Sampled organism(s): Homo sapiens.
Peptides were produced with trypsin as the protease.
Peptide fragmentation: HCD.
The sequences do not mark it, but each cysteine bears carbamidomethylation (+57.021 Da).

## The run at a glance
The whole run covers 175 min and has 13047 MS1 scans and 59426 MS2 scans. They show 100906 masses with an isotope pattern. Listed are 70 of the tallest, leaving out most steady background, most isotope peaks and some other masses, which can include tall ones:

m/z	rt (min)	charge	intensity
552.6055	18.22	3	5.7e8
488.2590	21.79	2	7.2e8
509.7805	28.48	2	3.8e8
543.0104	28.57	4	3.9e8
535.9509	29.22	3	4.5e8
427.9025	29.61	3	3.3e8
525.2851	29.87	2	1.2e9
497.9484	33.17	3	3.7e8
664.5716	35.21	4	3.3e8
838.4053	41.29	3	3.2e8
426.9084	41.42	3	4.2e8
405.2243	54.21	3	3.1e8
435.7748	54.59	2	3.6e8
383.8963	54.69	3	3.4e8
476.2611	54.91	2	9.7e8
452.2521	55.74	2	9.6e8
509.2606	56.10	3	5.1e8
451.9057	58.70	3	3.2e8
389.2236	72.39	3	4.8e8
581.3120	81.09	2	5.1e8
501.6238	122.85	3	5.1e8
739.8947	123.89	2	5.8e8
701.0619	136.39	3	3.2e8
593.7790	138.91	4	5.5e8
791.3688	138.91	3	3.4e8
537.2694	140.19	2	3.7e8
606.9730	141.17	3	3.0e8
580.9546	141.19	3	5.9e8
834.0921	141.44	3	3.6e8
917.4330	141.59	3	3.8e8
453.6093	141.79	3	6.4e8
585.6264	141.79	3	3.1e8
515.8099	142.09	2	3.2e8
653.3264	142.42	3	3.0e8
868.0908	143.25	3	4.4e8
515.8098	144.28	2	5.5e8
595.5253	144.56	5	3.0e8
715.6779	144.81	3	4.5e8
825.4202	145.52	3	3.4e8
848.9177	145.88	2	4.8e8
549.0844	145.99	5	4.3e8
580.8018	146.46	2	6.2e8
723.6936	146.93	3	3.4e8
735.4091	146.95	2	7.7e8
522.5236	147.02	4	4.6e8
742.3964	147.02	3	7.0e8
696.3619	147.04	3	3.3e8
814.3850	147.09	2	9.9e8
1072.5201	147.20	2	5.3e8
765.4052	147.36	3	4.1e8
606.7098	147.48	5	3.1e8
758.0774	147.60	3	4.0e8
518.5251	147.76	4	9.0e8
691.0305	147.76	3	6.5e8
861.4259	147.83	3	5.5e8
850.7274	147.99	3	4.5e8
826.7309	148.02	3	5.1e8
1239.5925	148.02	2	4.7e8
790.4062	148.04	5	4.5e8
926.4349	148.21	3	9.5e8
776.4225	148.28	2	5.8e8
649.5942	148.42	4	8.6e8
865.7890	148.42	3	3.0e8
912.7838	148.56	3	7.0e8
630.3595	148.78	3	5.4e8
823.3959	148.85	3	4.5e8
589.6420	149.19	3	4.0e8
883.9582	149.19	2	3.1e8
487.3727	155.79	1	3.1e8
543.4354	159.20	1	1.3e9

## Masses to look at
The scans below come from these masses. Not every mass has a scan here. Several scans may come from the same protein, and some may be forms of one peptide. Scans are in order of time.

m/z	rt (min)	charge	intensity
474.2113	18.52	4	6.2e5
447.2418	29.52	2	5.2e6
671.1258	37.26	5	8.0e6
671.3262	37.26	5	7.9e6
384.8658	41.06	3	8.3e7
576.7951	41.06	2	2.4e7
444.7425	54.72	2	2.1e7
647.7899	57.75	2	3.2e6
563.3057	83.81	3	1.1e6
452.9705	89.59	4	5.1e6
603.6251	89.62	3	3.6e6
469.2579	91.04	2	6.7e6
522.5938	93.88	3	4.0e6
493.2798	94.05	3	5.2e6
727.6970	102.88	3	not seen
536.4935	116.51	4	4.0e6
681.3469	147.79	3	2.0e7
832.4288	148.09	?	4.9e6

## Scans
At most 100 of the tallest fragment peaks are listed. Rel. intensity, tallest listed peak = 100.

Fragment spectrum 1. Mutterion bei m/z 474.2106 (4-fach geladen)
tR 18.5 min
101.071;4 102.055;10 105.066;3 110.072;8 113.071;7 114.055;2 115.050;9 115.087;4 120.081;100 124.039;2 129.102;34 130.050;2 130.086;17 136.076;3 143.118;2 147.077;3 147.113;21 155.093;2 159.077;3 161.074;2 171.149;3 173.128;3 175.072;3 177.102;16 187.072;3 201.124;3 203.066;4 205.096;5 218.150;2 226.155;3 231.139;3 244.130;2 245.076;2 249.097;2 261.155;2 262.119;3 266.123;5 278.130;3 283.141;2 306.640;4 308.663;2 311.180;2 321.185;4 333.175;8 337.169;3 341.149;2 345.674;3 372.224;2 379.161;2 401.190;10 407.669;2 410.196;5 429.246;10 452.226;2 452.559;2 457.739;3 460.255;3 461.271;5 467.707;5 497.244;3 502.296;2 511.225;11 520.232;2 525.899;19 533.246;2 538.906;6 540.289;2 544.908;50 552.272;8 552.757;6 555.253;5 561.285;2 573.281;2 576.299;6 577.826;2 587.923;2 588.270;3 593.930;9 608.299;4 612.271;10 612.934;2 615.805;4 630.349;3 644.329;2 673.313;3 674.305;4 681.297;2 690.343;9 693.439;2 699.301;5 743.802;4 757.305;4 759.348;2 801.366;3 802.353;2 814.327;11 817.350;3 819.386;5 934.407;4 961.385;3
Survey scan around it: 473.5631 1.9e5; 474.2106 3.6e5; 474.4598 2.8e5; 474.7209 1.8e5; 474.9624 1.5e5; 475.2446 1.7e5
Candidates:
* GGFGPRDADSDENDKGEK 0.99
Ions assigned: 102.055 immonium E; 115.050 b(2); 120.081 immonium F; 129.102 y(1)-H2O; 130.086 y(1)-NH3; 147.113 y(1); 159.077 internal DA-CO; 175.072 internal DS-CO; 177.102 internal GF-CO; 187.072 internal DA; 203.066 internal DS; 205.096 internal GF; 231.139 y(4)(2+); 244.130 internal DK; 245.076 internal DE; 262.119 b(3); 311.180 internal GPR; 333.175 y(3); 341.149 y(9)(3+); 345.674 y(6)(2+); 401.190 y(7)-H2O(2+); 410.196 y(7)(2+); 461.271 y(4); 467.707 y(8)(2+); 511.225 y(9)(2+); 525.899 y(14)(3+); 544.908 y(15)(3+); 555.253 internal PRDAD; 576.299 y(5); 593.930 y(16)(3+); 612.934 y(17)(3+); 673.313 y(6)-NH3; 690.343 y(6); 801.366 y(7)-H2O; 802.353 y(7)-NH3; 819.386 y(7); 934.407 y(8)

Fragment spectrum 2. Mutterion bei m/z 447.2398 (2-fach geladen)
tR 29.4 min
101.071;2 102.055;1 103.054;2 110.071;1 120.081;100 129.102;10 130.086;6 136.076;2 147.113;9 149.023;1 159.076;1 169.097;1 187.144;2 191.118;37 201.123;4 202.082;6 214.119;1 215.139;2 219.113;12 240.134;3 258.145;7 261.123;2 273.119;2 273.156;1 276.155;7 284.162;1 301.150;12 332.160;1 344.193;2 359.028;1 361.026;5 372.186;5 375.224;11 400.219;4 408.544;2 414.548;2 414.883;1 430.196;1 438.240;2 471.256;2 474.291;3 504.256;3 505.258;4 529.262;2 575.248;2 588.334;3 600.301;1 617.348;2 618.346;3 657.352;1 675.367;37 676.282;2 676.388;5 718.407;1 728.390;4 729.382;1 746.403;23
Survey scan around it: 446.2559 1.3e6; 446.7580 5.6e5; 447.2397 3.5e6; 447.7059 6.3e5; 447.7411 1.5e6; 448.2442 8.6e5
Candidates:
* FASNVVEK 0.99
Ions assigned: 102.055 immonium E; 120.081 immonium F; 129.102 y(1)-H2O; 130.086 y(1)-NH3; 147.113 y(1); 159.076 internal AS; 191.118 a(2); 202.082 internal SN; 214.119 internal NV; 219.113 b(2); 258.145 y(2)-H2O; 273.119 internal ASN; 276.155 y(2); 301.150 internal SNV; 372.186 internal ASNV; 375.224 y(3); 400.219 internal SNVV; 474.291 y(4); 588.334 y(5); 657.352 y(6)-H2O; 675.367 y(6); 728.390 y(7)-H2O; 729.382 y(7)-NH3; 746.403 y(7)

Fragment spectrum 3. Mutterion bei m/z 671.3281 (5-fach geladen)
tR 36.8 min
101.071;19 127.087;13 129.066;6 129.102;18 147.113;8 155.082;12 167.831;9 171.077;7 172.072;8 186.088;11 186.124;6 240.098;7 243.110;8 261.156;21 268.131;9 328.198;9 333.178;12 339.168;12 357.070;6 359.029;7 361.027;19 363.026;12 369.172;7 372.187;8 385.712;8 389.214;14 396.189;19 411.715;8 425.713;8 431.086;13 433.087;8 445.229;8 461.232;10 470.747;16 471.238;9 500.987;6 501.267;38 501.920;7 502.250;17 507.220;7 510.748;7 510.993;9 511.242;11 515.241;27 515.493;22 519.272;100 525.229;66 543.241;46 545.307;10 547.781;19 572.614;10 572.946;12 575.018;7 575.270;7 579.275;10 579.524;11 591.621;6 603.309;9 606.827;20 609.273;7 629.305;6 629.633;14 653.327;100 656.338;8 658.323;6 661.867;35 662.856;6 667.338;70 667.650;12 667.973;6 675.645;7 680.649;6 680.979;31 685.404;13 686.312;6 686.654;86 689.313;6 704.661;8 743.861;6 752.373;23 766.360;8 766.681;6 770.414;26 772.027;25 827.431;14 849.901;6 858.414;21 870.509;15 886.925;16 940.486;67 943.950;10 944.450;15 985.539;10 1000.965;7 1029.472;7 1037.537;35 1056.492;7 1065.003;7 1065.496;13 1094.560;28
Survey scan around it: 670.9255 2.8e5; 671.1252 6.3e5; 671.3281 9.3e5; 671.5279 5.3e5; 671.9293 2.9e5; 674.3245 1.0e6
Candidates: no peptide assigned

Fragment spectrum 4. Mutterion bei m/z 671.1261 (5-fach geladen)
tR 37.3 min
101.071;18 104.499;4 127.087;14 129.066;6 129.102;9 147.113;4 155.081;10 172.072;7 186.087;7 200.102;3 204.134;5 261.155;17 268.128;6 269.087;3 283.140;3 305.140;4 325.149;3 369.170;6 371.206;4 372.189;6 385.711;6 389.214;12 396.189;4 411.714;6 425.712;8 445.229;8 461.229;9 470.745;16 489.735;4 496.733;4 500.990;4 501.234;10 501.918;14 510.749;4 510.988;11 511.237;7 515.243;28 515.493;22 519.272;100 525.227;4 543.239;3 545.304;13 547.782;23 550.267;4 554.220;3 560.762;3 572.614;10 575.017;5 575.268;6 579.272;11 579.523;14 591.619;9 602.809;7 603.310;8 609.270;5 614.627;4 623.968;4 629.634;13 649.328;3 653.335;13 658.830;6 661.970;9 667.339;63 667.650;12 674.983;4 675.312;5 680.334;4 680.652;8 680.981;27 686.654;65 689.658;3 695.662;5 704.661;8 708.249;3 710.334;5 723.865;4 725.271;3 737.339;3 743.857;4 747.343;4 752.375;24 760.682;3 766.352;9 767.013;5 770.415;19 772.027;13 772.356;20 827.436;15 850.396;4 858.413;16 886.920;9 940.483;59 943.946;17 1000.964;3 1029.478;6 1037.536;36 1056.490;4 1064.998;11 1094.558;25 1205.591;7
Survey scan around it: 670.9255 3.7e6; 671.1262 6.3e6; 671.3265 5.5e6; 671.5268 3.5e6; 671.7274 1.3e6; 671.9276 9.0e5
Candidates: not identified

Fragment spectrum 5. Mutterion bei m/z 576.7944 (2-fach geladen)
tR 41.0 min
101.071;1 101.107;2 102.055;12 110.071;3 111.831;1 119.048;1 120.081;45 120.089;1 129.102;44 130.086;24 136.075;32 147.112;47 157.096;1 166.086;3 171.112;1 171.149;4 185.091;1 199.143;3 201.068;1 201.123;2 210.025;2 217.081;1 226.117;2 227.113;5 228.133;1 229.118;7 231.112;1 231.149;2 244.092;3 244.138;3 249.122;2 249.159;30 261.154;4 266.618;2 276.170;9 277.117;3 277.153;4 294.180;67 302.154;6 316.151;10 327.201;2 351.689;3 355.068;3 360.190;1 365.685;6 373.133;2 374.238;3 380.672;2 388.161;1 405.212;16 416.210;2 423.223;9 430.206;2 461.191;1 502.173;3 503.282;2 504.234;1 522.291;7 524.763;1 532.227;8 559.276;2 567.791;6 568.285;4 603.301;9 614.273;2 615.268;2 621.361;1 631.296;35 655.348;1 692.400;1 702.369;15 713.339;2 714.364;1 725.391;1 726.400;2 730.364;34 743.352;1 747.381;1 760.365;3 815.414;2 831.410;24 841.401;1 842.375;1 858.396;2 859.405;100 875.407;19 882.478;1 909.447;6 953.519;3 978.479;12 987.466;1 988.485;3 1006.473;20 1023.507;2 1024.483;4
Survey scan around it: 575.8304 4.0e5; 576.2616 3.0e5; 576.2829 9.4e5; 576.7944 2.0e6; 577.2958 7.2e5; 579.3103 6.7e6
Candidates:
* SRGCAVVEFK 0.99
Ions assigned: 101.107 immonium K; 102.055 immonium E; 120.081 immonium F; 129.102 y(1)-H2O; 130.086 y(1)-NH3; 147.112 y(1); 171.112 internal AV; 171.149 internal VV-CO; 199.143 internal VV; 201.123 internal VE-CO; 227.113 b(2)-NH3; 229.118 internal VE; 244.138 b(2); 249.122 internal EF-CO; 266.618 b(5)(2+); 276.170 y(2)-H2O; 277.117 internal EF; 277.153 y(2)-NH3; 294.180 y(2); 316.151 b(6)(2+); 365.685 b(7)(2+); 388.161 internal GCAV; 405.212 y(3)-H2O; 423.223 y(3); 430.206 b(8)(2+); 461.191 b(4); 504.234 a(5); 522.291 y(4); 524.763 y(9)-NH3(2+); 532.227 b(5); 567.791 precursor-H2O(2+); 568.285 precursor-NH3(2+); 603.301 a(6); 614.273 b(6)-NH3; 621.361 y(5); 631.296 b(6); 692.400 y(6); 702.369 a(7); 713.339 b(7)-NH3; 730.364 b(7); 831.410 a(8); 841.401 b(8)-H2O; 842.375 b(8)-NH3; 859.405 b(8); 909.447 y(8); 978.479 a(9); 1006.473 b(9)
Likely co-fragmented peptide: YIDQEELNK, 2+, precursor 576.28. Ions: 261.154 y(2); 374.238 y(3); 503.282 y(4); 875.407 y(7); 988.485 y(8)

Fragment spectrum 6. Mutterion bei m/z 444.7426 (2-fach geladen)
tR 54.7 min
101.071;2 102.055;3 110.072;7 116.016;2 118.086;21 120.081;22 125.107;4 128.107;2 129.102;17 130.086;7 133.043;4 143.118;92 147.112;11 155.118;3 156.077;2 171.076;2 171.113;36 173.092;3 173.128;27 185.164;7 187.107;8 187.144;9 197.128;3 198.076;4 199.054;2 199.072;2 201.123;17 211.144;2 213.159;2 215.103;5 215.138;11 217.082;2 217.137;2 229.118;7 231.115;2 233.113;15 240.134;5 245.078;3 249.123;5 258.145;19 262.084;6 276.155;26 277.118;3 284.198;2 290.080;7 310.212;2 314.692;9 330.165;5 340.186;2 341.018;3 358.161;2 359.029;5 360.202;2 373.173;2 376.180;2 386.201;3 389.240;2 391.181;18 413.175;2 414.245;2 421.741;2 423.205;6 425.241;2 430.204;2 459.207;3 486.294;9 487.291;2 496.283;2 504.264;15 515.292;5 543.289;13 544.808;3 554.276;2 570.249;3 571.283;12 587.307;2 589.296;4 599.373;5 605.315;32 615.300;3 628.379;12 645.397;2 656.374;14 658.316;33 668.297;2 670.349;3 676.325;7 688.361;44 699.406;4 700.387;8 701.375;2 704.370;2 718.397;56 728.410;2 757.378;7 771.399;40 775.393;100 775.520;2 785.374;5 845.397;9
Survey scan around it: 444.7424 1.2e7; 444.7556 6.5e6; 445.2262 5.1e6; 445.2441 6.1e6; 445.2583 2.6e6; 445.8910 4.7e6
Candidates:
* LSGREIDV 0.99
Ions assigned: 102.055 immonium E; 118.086 y(1); 173.128 a(2); 201.123 b(2); 215.103 y(2)-H2O; 233.113 y(2); 240.134 b(3)-H2O; 258.145 b(3); 358.161 internal EID; 386.201 b(7)(2+); 414.245 b(4); 430.204 internal SGRE; 515.292 a(5); 543.289 b(5); 628.379 a(6); 656.374 b(6); 670.349 y(6)-H2O; 688.361 y(6); 757.378 y(7)-H2O; 771.399 b(7); 775.393 y(7)

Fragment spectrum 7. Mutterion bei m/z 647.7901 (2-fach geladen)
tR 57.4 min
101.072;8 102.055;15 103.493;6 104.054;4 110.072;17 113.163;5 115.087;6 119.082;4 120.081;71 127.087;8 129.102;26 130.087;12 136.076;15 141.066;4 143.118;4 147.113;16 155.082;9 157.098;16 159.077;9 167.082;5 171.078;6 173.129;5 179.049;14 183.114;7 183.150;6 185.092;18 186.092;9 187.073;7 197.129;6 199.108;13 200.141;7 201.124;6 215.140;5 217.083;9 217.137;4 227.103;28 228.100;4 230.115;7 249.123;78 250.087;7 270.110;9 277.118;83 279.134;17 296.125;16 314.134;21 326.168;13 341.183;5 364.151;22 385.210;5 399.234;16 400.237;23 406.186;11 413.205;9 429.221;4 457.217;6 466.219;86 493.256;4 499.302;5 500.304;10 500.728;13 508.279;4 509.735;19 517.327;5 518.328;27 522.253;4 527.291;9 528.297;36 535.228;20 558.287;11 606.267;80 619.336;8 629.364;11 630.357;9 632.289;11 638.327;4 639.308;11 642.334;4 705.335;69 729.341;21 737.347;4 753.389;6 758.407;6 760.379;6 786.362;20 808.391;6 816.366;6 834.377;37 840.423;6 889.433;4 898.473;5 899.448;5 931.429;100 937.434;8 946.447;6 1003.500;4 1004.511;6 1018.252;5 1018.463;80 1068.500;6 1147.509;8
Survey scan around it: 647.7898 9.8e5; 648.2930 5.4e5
Candidates:
* FESPEVAERAC 0.99
Ions assigned: 102.055 immonium E; 120.081 immonium F; 157.098 internal SP-CO; 167.082 internal SP-H2O; 179.049 y(1); 185.092 internal SP; 199.108 internal PE-CO; 217.083 internal ES; 227.103 internal PE; 249.123 a(2); 250.087 y(2); 277.118 b(2); 296.125 internal ESP-H2O; 314.134 internal ESP; 326.168 internal PEV; 364.151 b(3); 406.186 y(3); 413.205 internal SPEV; 457.217 y(8)-H2O(2+); 466.219 y(8)(2+); 500.728 y(9)-H2O(2+); 509.735 y(9)(2+); 535.228 y(4); 606.267 y(5); 705.335 y(6); 816.366 y(7)-H2O; 834.377 y(7); 931.429 y(8); 1018.463 y(9); 1147.509 y(10)

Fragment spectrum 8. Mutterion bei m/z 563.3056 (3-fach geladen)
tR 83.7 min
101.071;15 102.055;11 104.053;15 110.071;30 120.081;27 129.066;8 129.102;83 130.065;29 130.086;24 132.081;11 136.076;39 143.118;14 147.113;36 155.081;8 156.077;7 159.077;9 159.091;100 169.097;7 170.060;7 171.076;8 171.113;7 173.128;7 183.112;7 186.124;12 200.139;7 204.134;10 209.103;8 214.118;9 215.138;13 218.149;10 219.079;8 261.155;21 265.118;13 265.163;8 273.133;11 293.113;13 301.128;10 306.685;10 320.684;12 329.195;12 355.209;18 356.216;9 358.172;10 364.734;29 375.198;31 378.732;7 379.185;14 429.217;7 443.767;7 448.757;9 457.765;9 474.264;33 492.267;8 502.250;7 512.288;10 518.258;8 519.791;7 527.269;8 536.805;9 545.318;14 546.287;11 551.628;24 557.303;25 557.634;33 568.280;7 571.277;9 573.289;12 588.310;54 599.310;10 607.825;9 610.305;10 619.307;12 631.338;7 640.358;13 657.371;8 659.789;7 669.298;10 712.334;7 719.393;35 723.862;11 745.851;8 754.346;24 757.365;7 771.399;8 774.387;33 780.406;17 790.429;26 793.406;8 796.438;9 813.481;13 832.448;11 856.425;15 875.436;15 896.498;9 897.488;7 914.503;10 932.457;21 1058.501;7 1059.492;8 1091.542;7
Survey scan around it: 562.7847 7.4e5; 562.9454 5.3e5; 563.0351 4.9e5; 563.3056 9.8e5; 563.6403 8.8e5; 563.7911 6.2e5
Candidates:
* KIRVCVGTWNVNGGK 0.99
Ions assigned: 129.102 y(1)-H2O; 130.086 y(1)-NH3; 147.113 y(1); 159.077 internal GT; 159.091 immonium W; 186.124 y(2)-H2O; 204.134 y(2); 214.118 internal NV; 261.155 y(3); 273.133 internal WN-CO; 301.128 internal WN; 320.684 b(5)-NH3(2+); 329.195 b(5)(2+); 358.172 y(4)-NH3; 375.198 y(4); 378.732 b(6)(2+); 379.185 y(7)-NH3(2+); 429.217 y(8)-H2O(2+); 448.757 b(8)-H2O(2+); 457.765 b(8)(2+); 474.264 y(5); 557.303 precursor-H2O(3+); 557.634 precursor-NH3(3+); 571.277 y(6)-NH3; 588.310 y(6); 599.310 b(10)-NH3(2+); 607.825 b(10)(2+); 640.358 b(5)-NH3; 723.862 y(13)(2+); 757.365 y(7)-NH3; 771.399 b(14)(2+); 774.387 y(7); 780.406 y(14)(2+); 813.481 b(7); 875.436 y(8); 897.488 b(8)-NH3; 932.457 y(9)

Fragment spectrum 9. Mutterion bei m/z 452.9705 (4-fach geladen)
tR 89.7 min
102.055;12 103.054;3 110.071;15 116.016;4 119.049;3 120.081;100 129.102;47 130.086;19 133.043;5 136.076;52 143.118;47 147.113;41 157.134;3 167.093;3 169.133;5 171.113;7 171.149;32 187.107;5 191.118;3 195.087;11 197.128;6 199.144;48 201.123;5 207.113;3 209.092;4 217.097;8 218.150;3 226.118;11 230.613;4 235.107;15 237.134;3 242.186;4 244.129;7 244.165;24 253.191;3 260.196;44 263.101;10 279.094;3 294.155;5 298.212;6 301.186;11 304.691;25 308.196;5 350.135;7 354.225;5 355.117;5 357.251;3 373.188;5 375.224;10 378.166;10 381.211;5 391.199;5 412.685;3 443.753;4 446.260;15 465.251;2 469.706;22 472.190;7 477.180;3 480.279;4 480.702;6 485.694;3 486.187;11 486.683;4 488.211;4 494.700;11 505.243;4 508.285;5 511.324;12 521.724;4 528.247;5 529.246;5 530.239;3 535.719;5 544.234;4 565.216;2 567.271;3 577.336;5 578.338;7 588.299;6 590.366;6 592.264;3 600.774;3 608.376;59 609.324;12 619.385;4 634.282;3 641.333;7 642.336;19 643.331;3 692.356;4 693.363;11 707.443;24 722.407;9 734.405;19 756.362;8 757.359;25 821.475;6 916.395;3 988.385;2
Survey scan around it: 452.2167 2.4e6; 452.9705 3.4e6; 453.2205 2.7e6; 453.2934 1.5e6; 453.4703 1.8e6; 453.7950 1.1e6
Candidates:
* DKFNECGHVLYADIK 0.99
Ions assigned: 102.055 immonium E; 110.071 immonium H; 120.081 immonium F; 129.102 y(1)-H2O; 130.086 y(1)-NH3; 133.043 immonium C(cam); 136.076 immonium Y; 147.113 y(1); 226.118 b(2)-H2O; 242.186 y(2)-H2O; 244.129 b(2); 260.196 y(2); 294.155 internal GHV; 350.135 internal YAD; 355.117 internal CGH; 373.188 b(3)-H2O; 375.224 y(3); 391.199 b(3); 446.260 y(4); 485.694 b(8)-H2O(2+); 486.187 b(8)-NH3(2+); 488.211 b(4)-NH3; 494.700 b(8)(2+); 505.243 b(4); 508.285 y(9)(2+); 535.719 b(9)-NH3(2+); 544.234 b(9)(2+); 588.299 y(10)(2+); 592.264 b(10)-NH3(2+); 600.774 b(10)(2+); 609.324 y(5); 634.282 b(5); 722.407 y(6); 821.475 y(7); 988.385 b(8)
Likely co-fragmented peptide: VVVPPLPGK, 2+, precursor 453.29. Ions: 199.144 b(2); 298.212 b(3); 301.186 y(3); 511.324 y(5); 608.376 y(6); 707.443 y(7)

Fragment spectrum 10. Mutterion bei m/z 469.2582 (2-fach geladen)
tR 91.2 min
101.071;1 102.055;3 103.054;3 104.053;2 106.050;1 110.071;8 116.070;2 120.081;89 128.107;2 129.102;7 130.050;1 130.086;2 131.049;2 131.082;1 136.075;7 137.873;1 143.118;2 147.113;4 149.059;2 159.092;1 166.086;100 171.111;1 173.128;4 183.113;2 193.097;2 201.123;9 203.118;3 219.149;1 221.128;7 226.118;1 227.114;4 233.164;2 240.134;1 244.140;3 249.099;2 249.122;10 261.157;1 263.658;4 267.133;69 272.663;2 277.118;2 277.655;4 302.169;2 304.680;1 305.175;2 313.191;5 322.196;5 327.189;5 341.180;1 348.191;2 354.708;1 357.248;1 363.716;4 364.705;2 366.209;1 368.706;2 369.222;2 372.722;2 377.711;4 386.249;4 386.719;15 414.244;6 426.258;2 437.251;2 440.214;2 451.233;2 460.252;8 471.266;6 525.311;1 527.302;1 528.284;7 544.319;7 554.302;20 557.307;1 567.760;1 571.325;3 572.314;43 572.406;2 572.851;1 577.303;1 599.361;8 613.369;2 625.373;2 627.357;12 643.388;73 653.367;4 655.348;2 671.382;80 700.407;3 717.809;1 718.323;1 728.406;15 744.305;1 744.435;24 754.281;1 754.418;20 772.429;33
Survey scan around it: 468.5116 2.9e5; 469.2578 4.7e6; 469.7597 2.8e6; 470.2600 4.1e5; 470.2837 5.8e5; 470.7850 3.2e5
Candidates:
* SRGIGTVTF 0.99
Ions assigned: 120.081 immonium F; 143.118 internal GI-CO; 166.086 y(1); 171.111 internal GI; 173.128 internal TV-CO; 183.113 internal TV-H2O; 201.123 internal TV; 227.114 b(2)-NH3; 244.140 b(2); 249.122 y(2)-H2O; 267.133 y(2); 277.655 b(6)-H2O(2+); 302.169 internal TVT; 327.189 b(7)-H2O(2+); 348.191 y(3)-H2O; 377.711 b(8)-H2O(2+); 386.249 a(4); 386.719 b(8)(2+); 414.244 b(4); 460.252 precursor-H2O(2+); 471.266 b(5); 544.319 a(6); 554.302 b(6)-H2O; 572.314 b(6); 643.388 a(7); 653.367 b(7)-H2O; 671.382 b(7); 744.435 a(8); 754.418 b(8)-H2O; 772.429 b(8)

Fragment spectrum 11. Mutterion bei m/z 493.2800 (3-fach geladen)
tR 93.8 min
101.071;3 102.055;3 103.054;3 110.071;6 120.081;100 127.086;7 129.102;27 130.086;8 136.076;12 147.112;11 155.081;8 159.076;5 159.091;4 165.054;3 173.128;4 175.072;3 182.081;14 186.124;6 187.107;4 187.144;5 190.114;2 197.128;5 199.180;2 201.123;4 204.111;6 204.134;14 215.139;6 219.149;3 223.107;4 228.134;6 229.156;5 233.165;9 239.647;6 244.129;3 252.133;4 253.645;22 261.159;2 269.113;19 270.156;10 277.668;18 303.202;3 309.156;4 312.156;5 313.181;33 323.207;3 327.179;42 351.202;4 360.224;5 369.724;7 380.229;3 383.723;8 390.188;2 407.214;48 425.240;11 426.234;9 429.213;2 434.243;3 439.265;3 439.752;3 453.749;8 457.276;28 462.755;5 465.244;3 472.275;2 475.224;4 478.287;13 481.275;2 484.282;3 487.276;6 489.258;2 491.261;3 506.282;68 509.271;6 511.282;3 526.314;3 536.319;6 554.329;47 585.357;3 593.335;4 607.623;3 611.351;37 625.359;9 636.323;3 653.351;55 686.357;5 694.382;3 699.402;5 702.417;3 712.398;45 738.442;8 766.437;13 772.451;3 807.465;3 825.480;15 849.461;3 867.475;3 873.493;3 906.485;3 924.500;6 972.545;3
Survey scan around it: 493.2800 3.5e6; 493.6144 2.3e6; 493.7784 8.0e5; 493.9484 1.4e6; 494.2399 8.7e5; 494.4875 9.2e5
Candidates:
* (ac)-ARHVFLTGPPGVGK 0.99
Ions assigned: 110.071 immonium H; 120.081 immonium F; 127.086 internal GP-CO; 129.102 y(1)-H2O; 130.086 y(1)-NH3; 147.112 y(1); 155.081 internal GP; 159.076 internal TG; 186.124 y(2)-H2O; 187.107 y(2)-NH3; 187.144 internal LT-CO; 197.128 internal LT-H2O; 204.111 b(3)(2+); 204.134 y(2); 215.139 internal LT; 233.165 internal FL-CO; 252.133 internal GPP; 253.645 b(4)(2+); 261.159 internal FL; 270.156 b(2); 277.668 y(6)(2+); 303.202 y(3); 309.156 internal GPPG; 327.179 b(5)(2+); 351.202 internal PPGV; 360.224 y(4); 383.723 b(6)(2+); 390.188 b(3)-NH3; 407.214 b(3); 425.240 b(7)-H2O(2+); 434.243 b(7)(2+); 453.749 b(8)-H2O(2+); 457.276 y(5); 462.755 b(8)(2+); 478.287 a(4); 487.276 precursor-H2O(3+); 489.258 b(4)-NH3; 506.282 b(4); 511.282 b(9)(2+); 554.329 y(6); 611.351 y(7); 625.359 a(5); 636.323 b(5)-NH3; 653.351 b(5); 694.382 y(8)-H2O; 712.398 y(8); 738.442 a(6); 766.437 b(6); 807.465 y(9)-H2O; 825.480 y(9); 867.475 b(7); 906.485 b(8)-H2O; 924.500 b(8); 972.545 y(10)

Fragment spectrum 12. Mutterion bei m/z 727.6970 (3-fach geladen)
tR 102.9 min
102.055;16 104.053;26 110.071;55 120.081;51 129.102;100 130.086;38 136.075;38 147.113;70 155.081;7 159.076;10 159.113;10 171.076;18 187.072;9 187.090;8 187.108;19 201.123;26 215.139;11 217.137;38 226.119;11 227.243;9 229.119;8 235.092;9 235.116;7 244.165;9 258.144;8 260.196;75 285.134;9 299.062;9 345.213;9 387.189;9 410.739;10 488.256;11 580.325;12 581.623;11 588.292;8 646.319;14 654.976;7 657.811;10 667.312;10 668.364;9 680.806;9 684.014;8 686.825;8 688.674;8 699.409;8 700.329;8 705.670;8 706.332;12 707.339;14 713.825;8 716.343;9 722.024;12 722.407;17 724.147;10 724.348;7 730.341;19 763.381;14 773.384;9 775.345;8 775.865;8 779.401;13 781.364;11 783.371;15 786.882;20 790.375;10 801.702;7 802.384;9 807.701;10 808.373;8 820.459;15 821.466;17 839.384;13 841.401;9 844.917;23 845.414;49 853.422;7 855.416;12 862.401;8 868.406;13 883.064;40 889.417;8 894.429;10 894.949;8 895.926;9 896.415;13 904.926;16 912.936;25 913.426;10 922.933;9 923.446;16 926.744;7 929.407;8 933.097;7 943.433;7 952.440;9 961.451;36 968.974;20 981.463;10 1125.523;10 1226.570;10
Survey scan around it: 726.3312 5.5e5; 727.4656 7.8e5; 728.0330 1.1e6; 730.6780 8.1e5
Compared with scan 9, the neutral mass is about 372.22 Da heavier. Shared peaks include scan 9's y(1), y(2), y(6), y(7) and y(10)(2+). Moved by the same mass, divided by the ion's charge: scan 9's b(8)(2+) to 680.806 (b(11)(2+) here), b(9)(2+) to 730.341 (b(12)(2+) here), b(10)(2+) to 786.882 (b(13)(2+) here).
Candidates:
* MLKDKFNECGHVLYADIK 0.99
Ions assigned: 102.055 immonium E; 104.053 immonium M; 110.071 immonium H; 120.081 immonium F; 129.102 y(1)-H2O; 130.086 y(1)-NH3; 136.075 immonium Y; 147.113 y(1); 159.076 internal AD-CO; 187.072 internal AD; 201.123 internal DI-CO; 217.137 a(2); 229.119 internal DI; 260.196 y(2); 488.256 b(4); 588.292 y(10)(2+); 646.319 y(16)(3+); 680.806 b(11)(2+); 684.014 y(17)(3+); 722.024 precursor-NH3(3+); 722.407 y(6); 730.341 b(12)(2+); 783.371 y(13)(2+); 786.882 b(13)(2+); 821.466 y(7); 868.406 b(14)(2+); 895.926 y(15)-H2O(2+); 896.415 y(15)-NH3(2+); 904.926 y(15)(2+); 952.440 b(16)-H2O(2+); 961.451 b(16)(2+); 968.974 y(16)(2+)

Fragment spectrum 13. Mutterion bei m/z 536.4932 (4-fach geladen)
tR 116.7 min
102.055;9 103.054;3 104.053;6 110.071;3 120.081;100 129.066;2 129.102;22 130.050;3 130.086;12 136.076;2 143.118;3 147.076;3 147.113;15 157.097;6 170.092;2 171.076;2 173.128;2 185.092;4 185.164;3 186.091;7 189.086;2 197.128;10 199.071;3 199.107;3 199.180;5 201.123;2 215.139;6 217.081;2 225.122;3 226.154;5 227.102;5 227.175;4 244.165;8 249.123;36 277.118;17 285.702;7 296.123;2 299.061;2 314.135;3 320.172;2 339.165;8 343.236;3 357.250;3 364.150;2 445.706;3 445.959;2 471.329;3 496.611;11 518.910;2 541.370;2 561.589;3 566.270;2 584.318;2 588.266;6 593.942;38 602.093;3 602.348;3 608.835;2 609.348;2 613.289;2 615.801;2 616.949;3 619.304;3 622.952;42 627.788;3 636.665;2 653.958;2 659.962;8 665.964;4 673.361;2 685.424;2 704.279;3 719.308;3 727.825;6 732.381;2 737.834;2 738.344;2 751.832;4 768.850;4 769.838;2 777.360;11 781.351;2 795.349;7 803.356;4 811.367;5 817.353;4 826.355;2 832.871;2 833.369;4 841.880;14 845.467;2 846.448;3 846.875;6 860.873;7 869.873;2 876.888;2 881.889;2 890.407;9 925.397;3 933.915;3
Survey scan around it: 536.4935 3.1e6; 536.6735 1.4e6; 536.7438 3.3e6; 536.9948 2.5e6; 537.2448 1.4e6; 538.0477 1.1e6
Compared with scan 7, this peptide measures about 848.38 Da heavier. Recurring here: scan 7's b(2) and b(3). Shifted by that mass, divided by the ion's charge: scan 7's y(8)(2+) to 890.407 (y(15)(2+) here), y(9)(2+) to 933.915 (y(16)(2+) here).
Candidates:
* FESPEVAERACRMMNGMK 0.90
Ions assigned: 102.055 immonium E; 104.053 immonium M; 120.081 immonium F; 129.102 y(1)-H2O; 130.086 y(1)-NH3; 147.113 y(1); 157.097 internal SP-CO; 185.092 internal SP; 189.086 internal ES-CO; 199.071 internal ES-H2O; 199.107 internal PE-CO; 217.081 internal ES; 227.102 internal PE; 249.123 a(2); 277.118 b(2); 296.123 internal ESP-H2O; 314.135 internal ESP; 364.150 b(3); 445.706 y(15)(4+); 445.959 y(15)(4+) isotope; 561.589 y(14)(3+); 593.942 y(15)(3+); 622.952 y(16)(3+); 627.788 y(10)(2+); 665.964 y(17)(3+); 719.308 y(12)-NH3(2+); 727.825 y(12)(2+); 768.850 y(13)-NH3(2+); 777.360 y(13)(2+); 832.871 y(14)-H2O(2+); 833.369 y(14)-NH3(2+); 841.880 y(14)(2+); 881.889 y(15)-NH3(2+); 890.407 y(15)(2+); 933.915 y(16)(2+)

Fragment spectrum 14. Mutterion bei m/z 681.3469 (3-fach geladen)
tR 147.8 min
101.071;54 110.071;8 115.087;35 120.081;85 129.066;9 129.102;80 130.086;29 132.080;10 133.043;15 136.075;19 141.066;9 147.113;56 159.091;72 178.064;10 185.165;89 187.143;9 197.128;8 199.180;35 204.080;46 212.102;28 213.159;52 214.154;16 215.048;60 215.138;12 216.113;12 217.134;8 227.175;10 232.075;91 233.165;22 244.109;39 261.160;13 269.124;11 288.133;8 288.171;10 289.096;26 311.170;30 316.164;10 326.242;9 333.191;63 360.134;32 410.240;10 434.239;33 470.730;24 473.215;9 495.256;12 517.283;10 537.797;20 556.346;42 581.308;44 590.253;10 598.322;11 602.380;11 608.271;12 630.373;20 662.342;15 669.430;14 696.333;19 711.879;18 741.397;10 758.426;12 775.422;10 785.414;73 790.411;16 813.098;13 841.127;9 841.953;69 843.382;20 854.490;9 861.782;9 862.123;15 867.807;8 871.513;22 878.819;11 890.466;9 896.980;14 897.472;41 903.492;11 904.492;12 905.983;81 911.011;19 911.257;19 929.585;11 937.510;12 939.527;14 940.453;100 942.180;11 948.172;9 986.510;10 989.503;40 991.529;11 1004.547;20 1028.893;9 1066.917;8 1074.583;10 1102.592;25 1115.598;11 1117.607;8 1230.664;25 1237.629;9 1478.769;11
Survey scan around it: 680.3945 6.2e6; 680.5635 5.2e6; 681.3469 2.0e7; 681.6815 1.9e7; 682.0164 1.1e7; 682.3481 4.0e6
Candidates:
* ACQIFVRNLPFDFTWK 0.99
Ions assigned: 101.071 immonium Q; 120.081 immonium F; 129.102 y(1)-H2O; 130.086 y(1)-NH3; 133.043 immonium C(cam); 147.113 y(1); 159.091 immonium W; 204.080 a(2); 232.075 b(2); 233.165 internal IF-CO; 261.160 internal IF; 288.133 internal TW; 289.096 internal CQ; 316.164 y(2)-NH3; 333.191 y(2); 360.134 b(3); 434.239 y(3); 470.730 y(7)(2+); 473.215 b(4); 495.256 b(8)(2+); 581.308 y(4); 608.271 internal PFDFT; 662.342 y(10)(2+); 696.333 y(5); 711.879 y(11)(2+); 785.414 y(12)(2+); 841.953 y(13)(2+); 896.980 y(14)-H2O(2+); 897.472 y(14)-NH3(2+); 905.983 y(14)(2+); 940.453 y(7); 989.503 b(8)

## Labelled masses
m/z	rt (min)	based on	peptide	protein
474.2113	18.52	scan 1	GGFGPRDADSDENDKGEK	PUM1
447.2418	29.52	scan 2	FASNVVEK	PUM1 (or a close relative)
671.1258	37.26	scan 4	unknown	-
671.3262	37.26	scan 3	unknown	-
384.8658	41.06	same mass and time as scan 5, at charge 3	SRGCAVVEFK	HNRNPM
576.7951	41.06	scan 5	SRGCAVVEFK	HNRNPM
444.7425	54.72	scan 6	LSGREIDV	HNRNPM (or a close relative)
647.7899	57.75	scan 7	FESPEVAERAC	HNRNPM
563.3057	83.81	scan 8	KIRVCVGTWNVNGGK	SYNJ1
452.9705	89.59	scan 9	DKFNECGHVLYADIK	HNRNPM
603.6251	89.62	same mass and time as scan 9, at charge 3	DKFNECGHVLYADIK	HNRNPM
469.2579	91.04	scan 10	SRGIGTVTF	HNRNPM
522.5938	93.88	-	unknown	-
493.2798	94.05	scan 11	(ac)-ARHVFLTGPPGVGK	NTPCR
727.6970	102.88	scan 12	MLKDKFNECGHVLYADIK	HNRNPM
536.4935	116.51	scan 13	FESPEVAERACRMMNGMK	HNRNPM
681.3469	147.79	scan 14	ACQIFVRNLPFDFTWK	HNRNPM
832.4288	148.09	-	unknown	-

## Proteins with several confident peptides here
- Scans 1 and 2: 2 peptides of Pumilio homolog 1 (PUM1, Q14671). These scans cover residues 238-255 and 1077-1084 of its 1186 residues. 1 of the peptides could also come from a close relative.
- Scans 5, 6, 7, 9, 10, 12, 13 and 14: 8 peptides of Heterogeneous nuclear ribonucleoprotein M (HNRNPM, P52272). These scans cover residues 111-120, 243-251, 652-685 and 699-724 of its 730 residues. 1 of the peptides could also come from a close relative.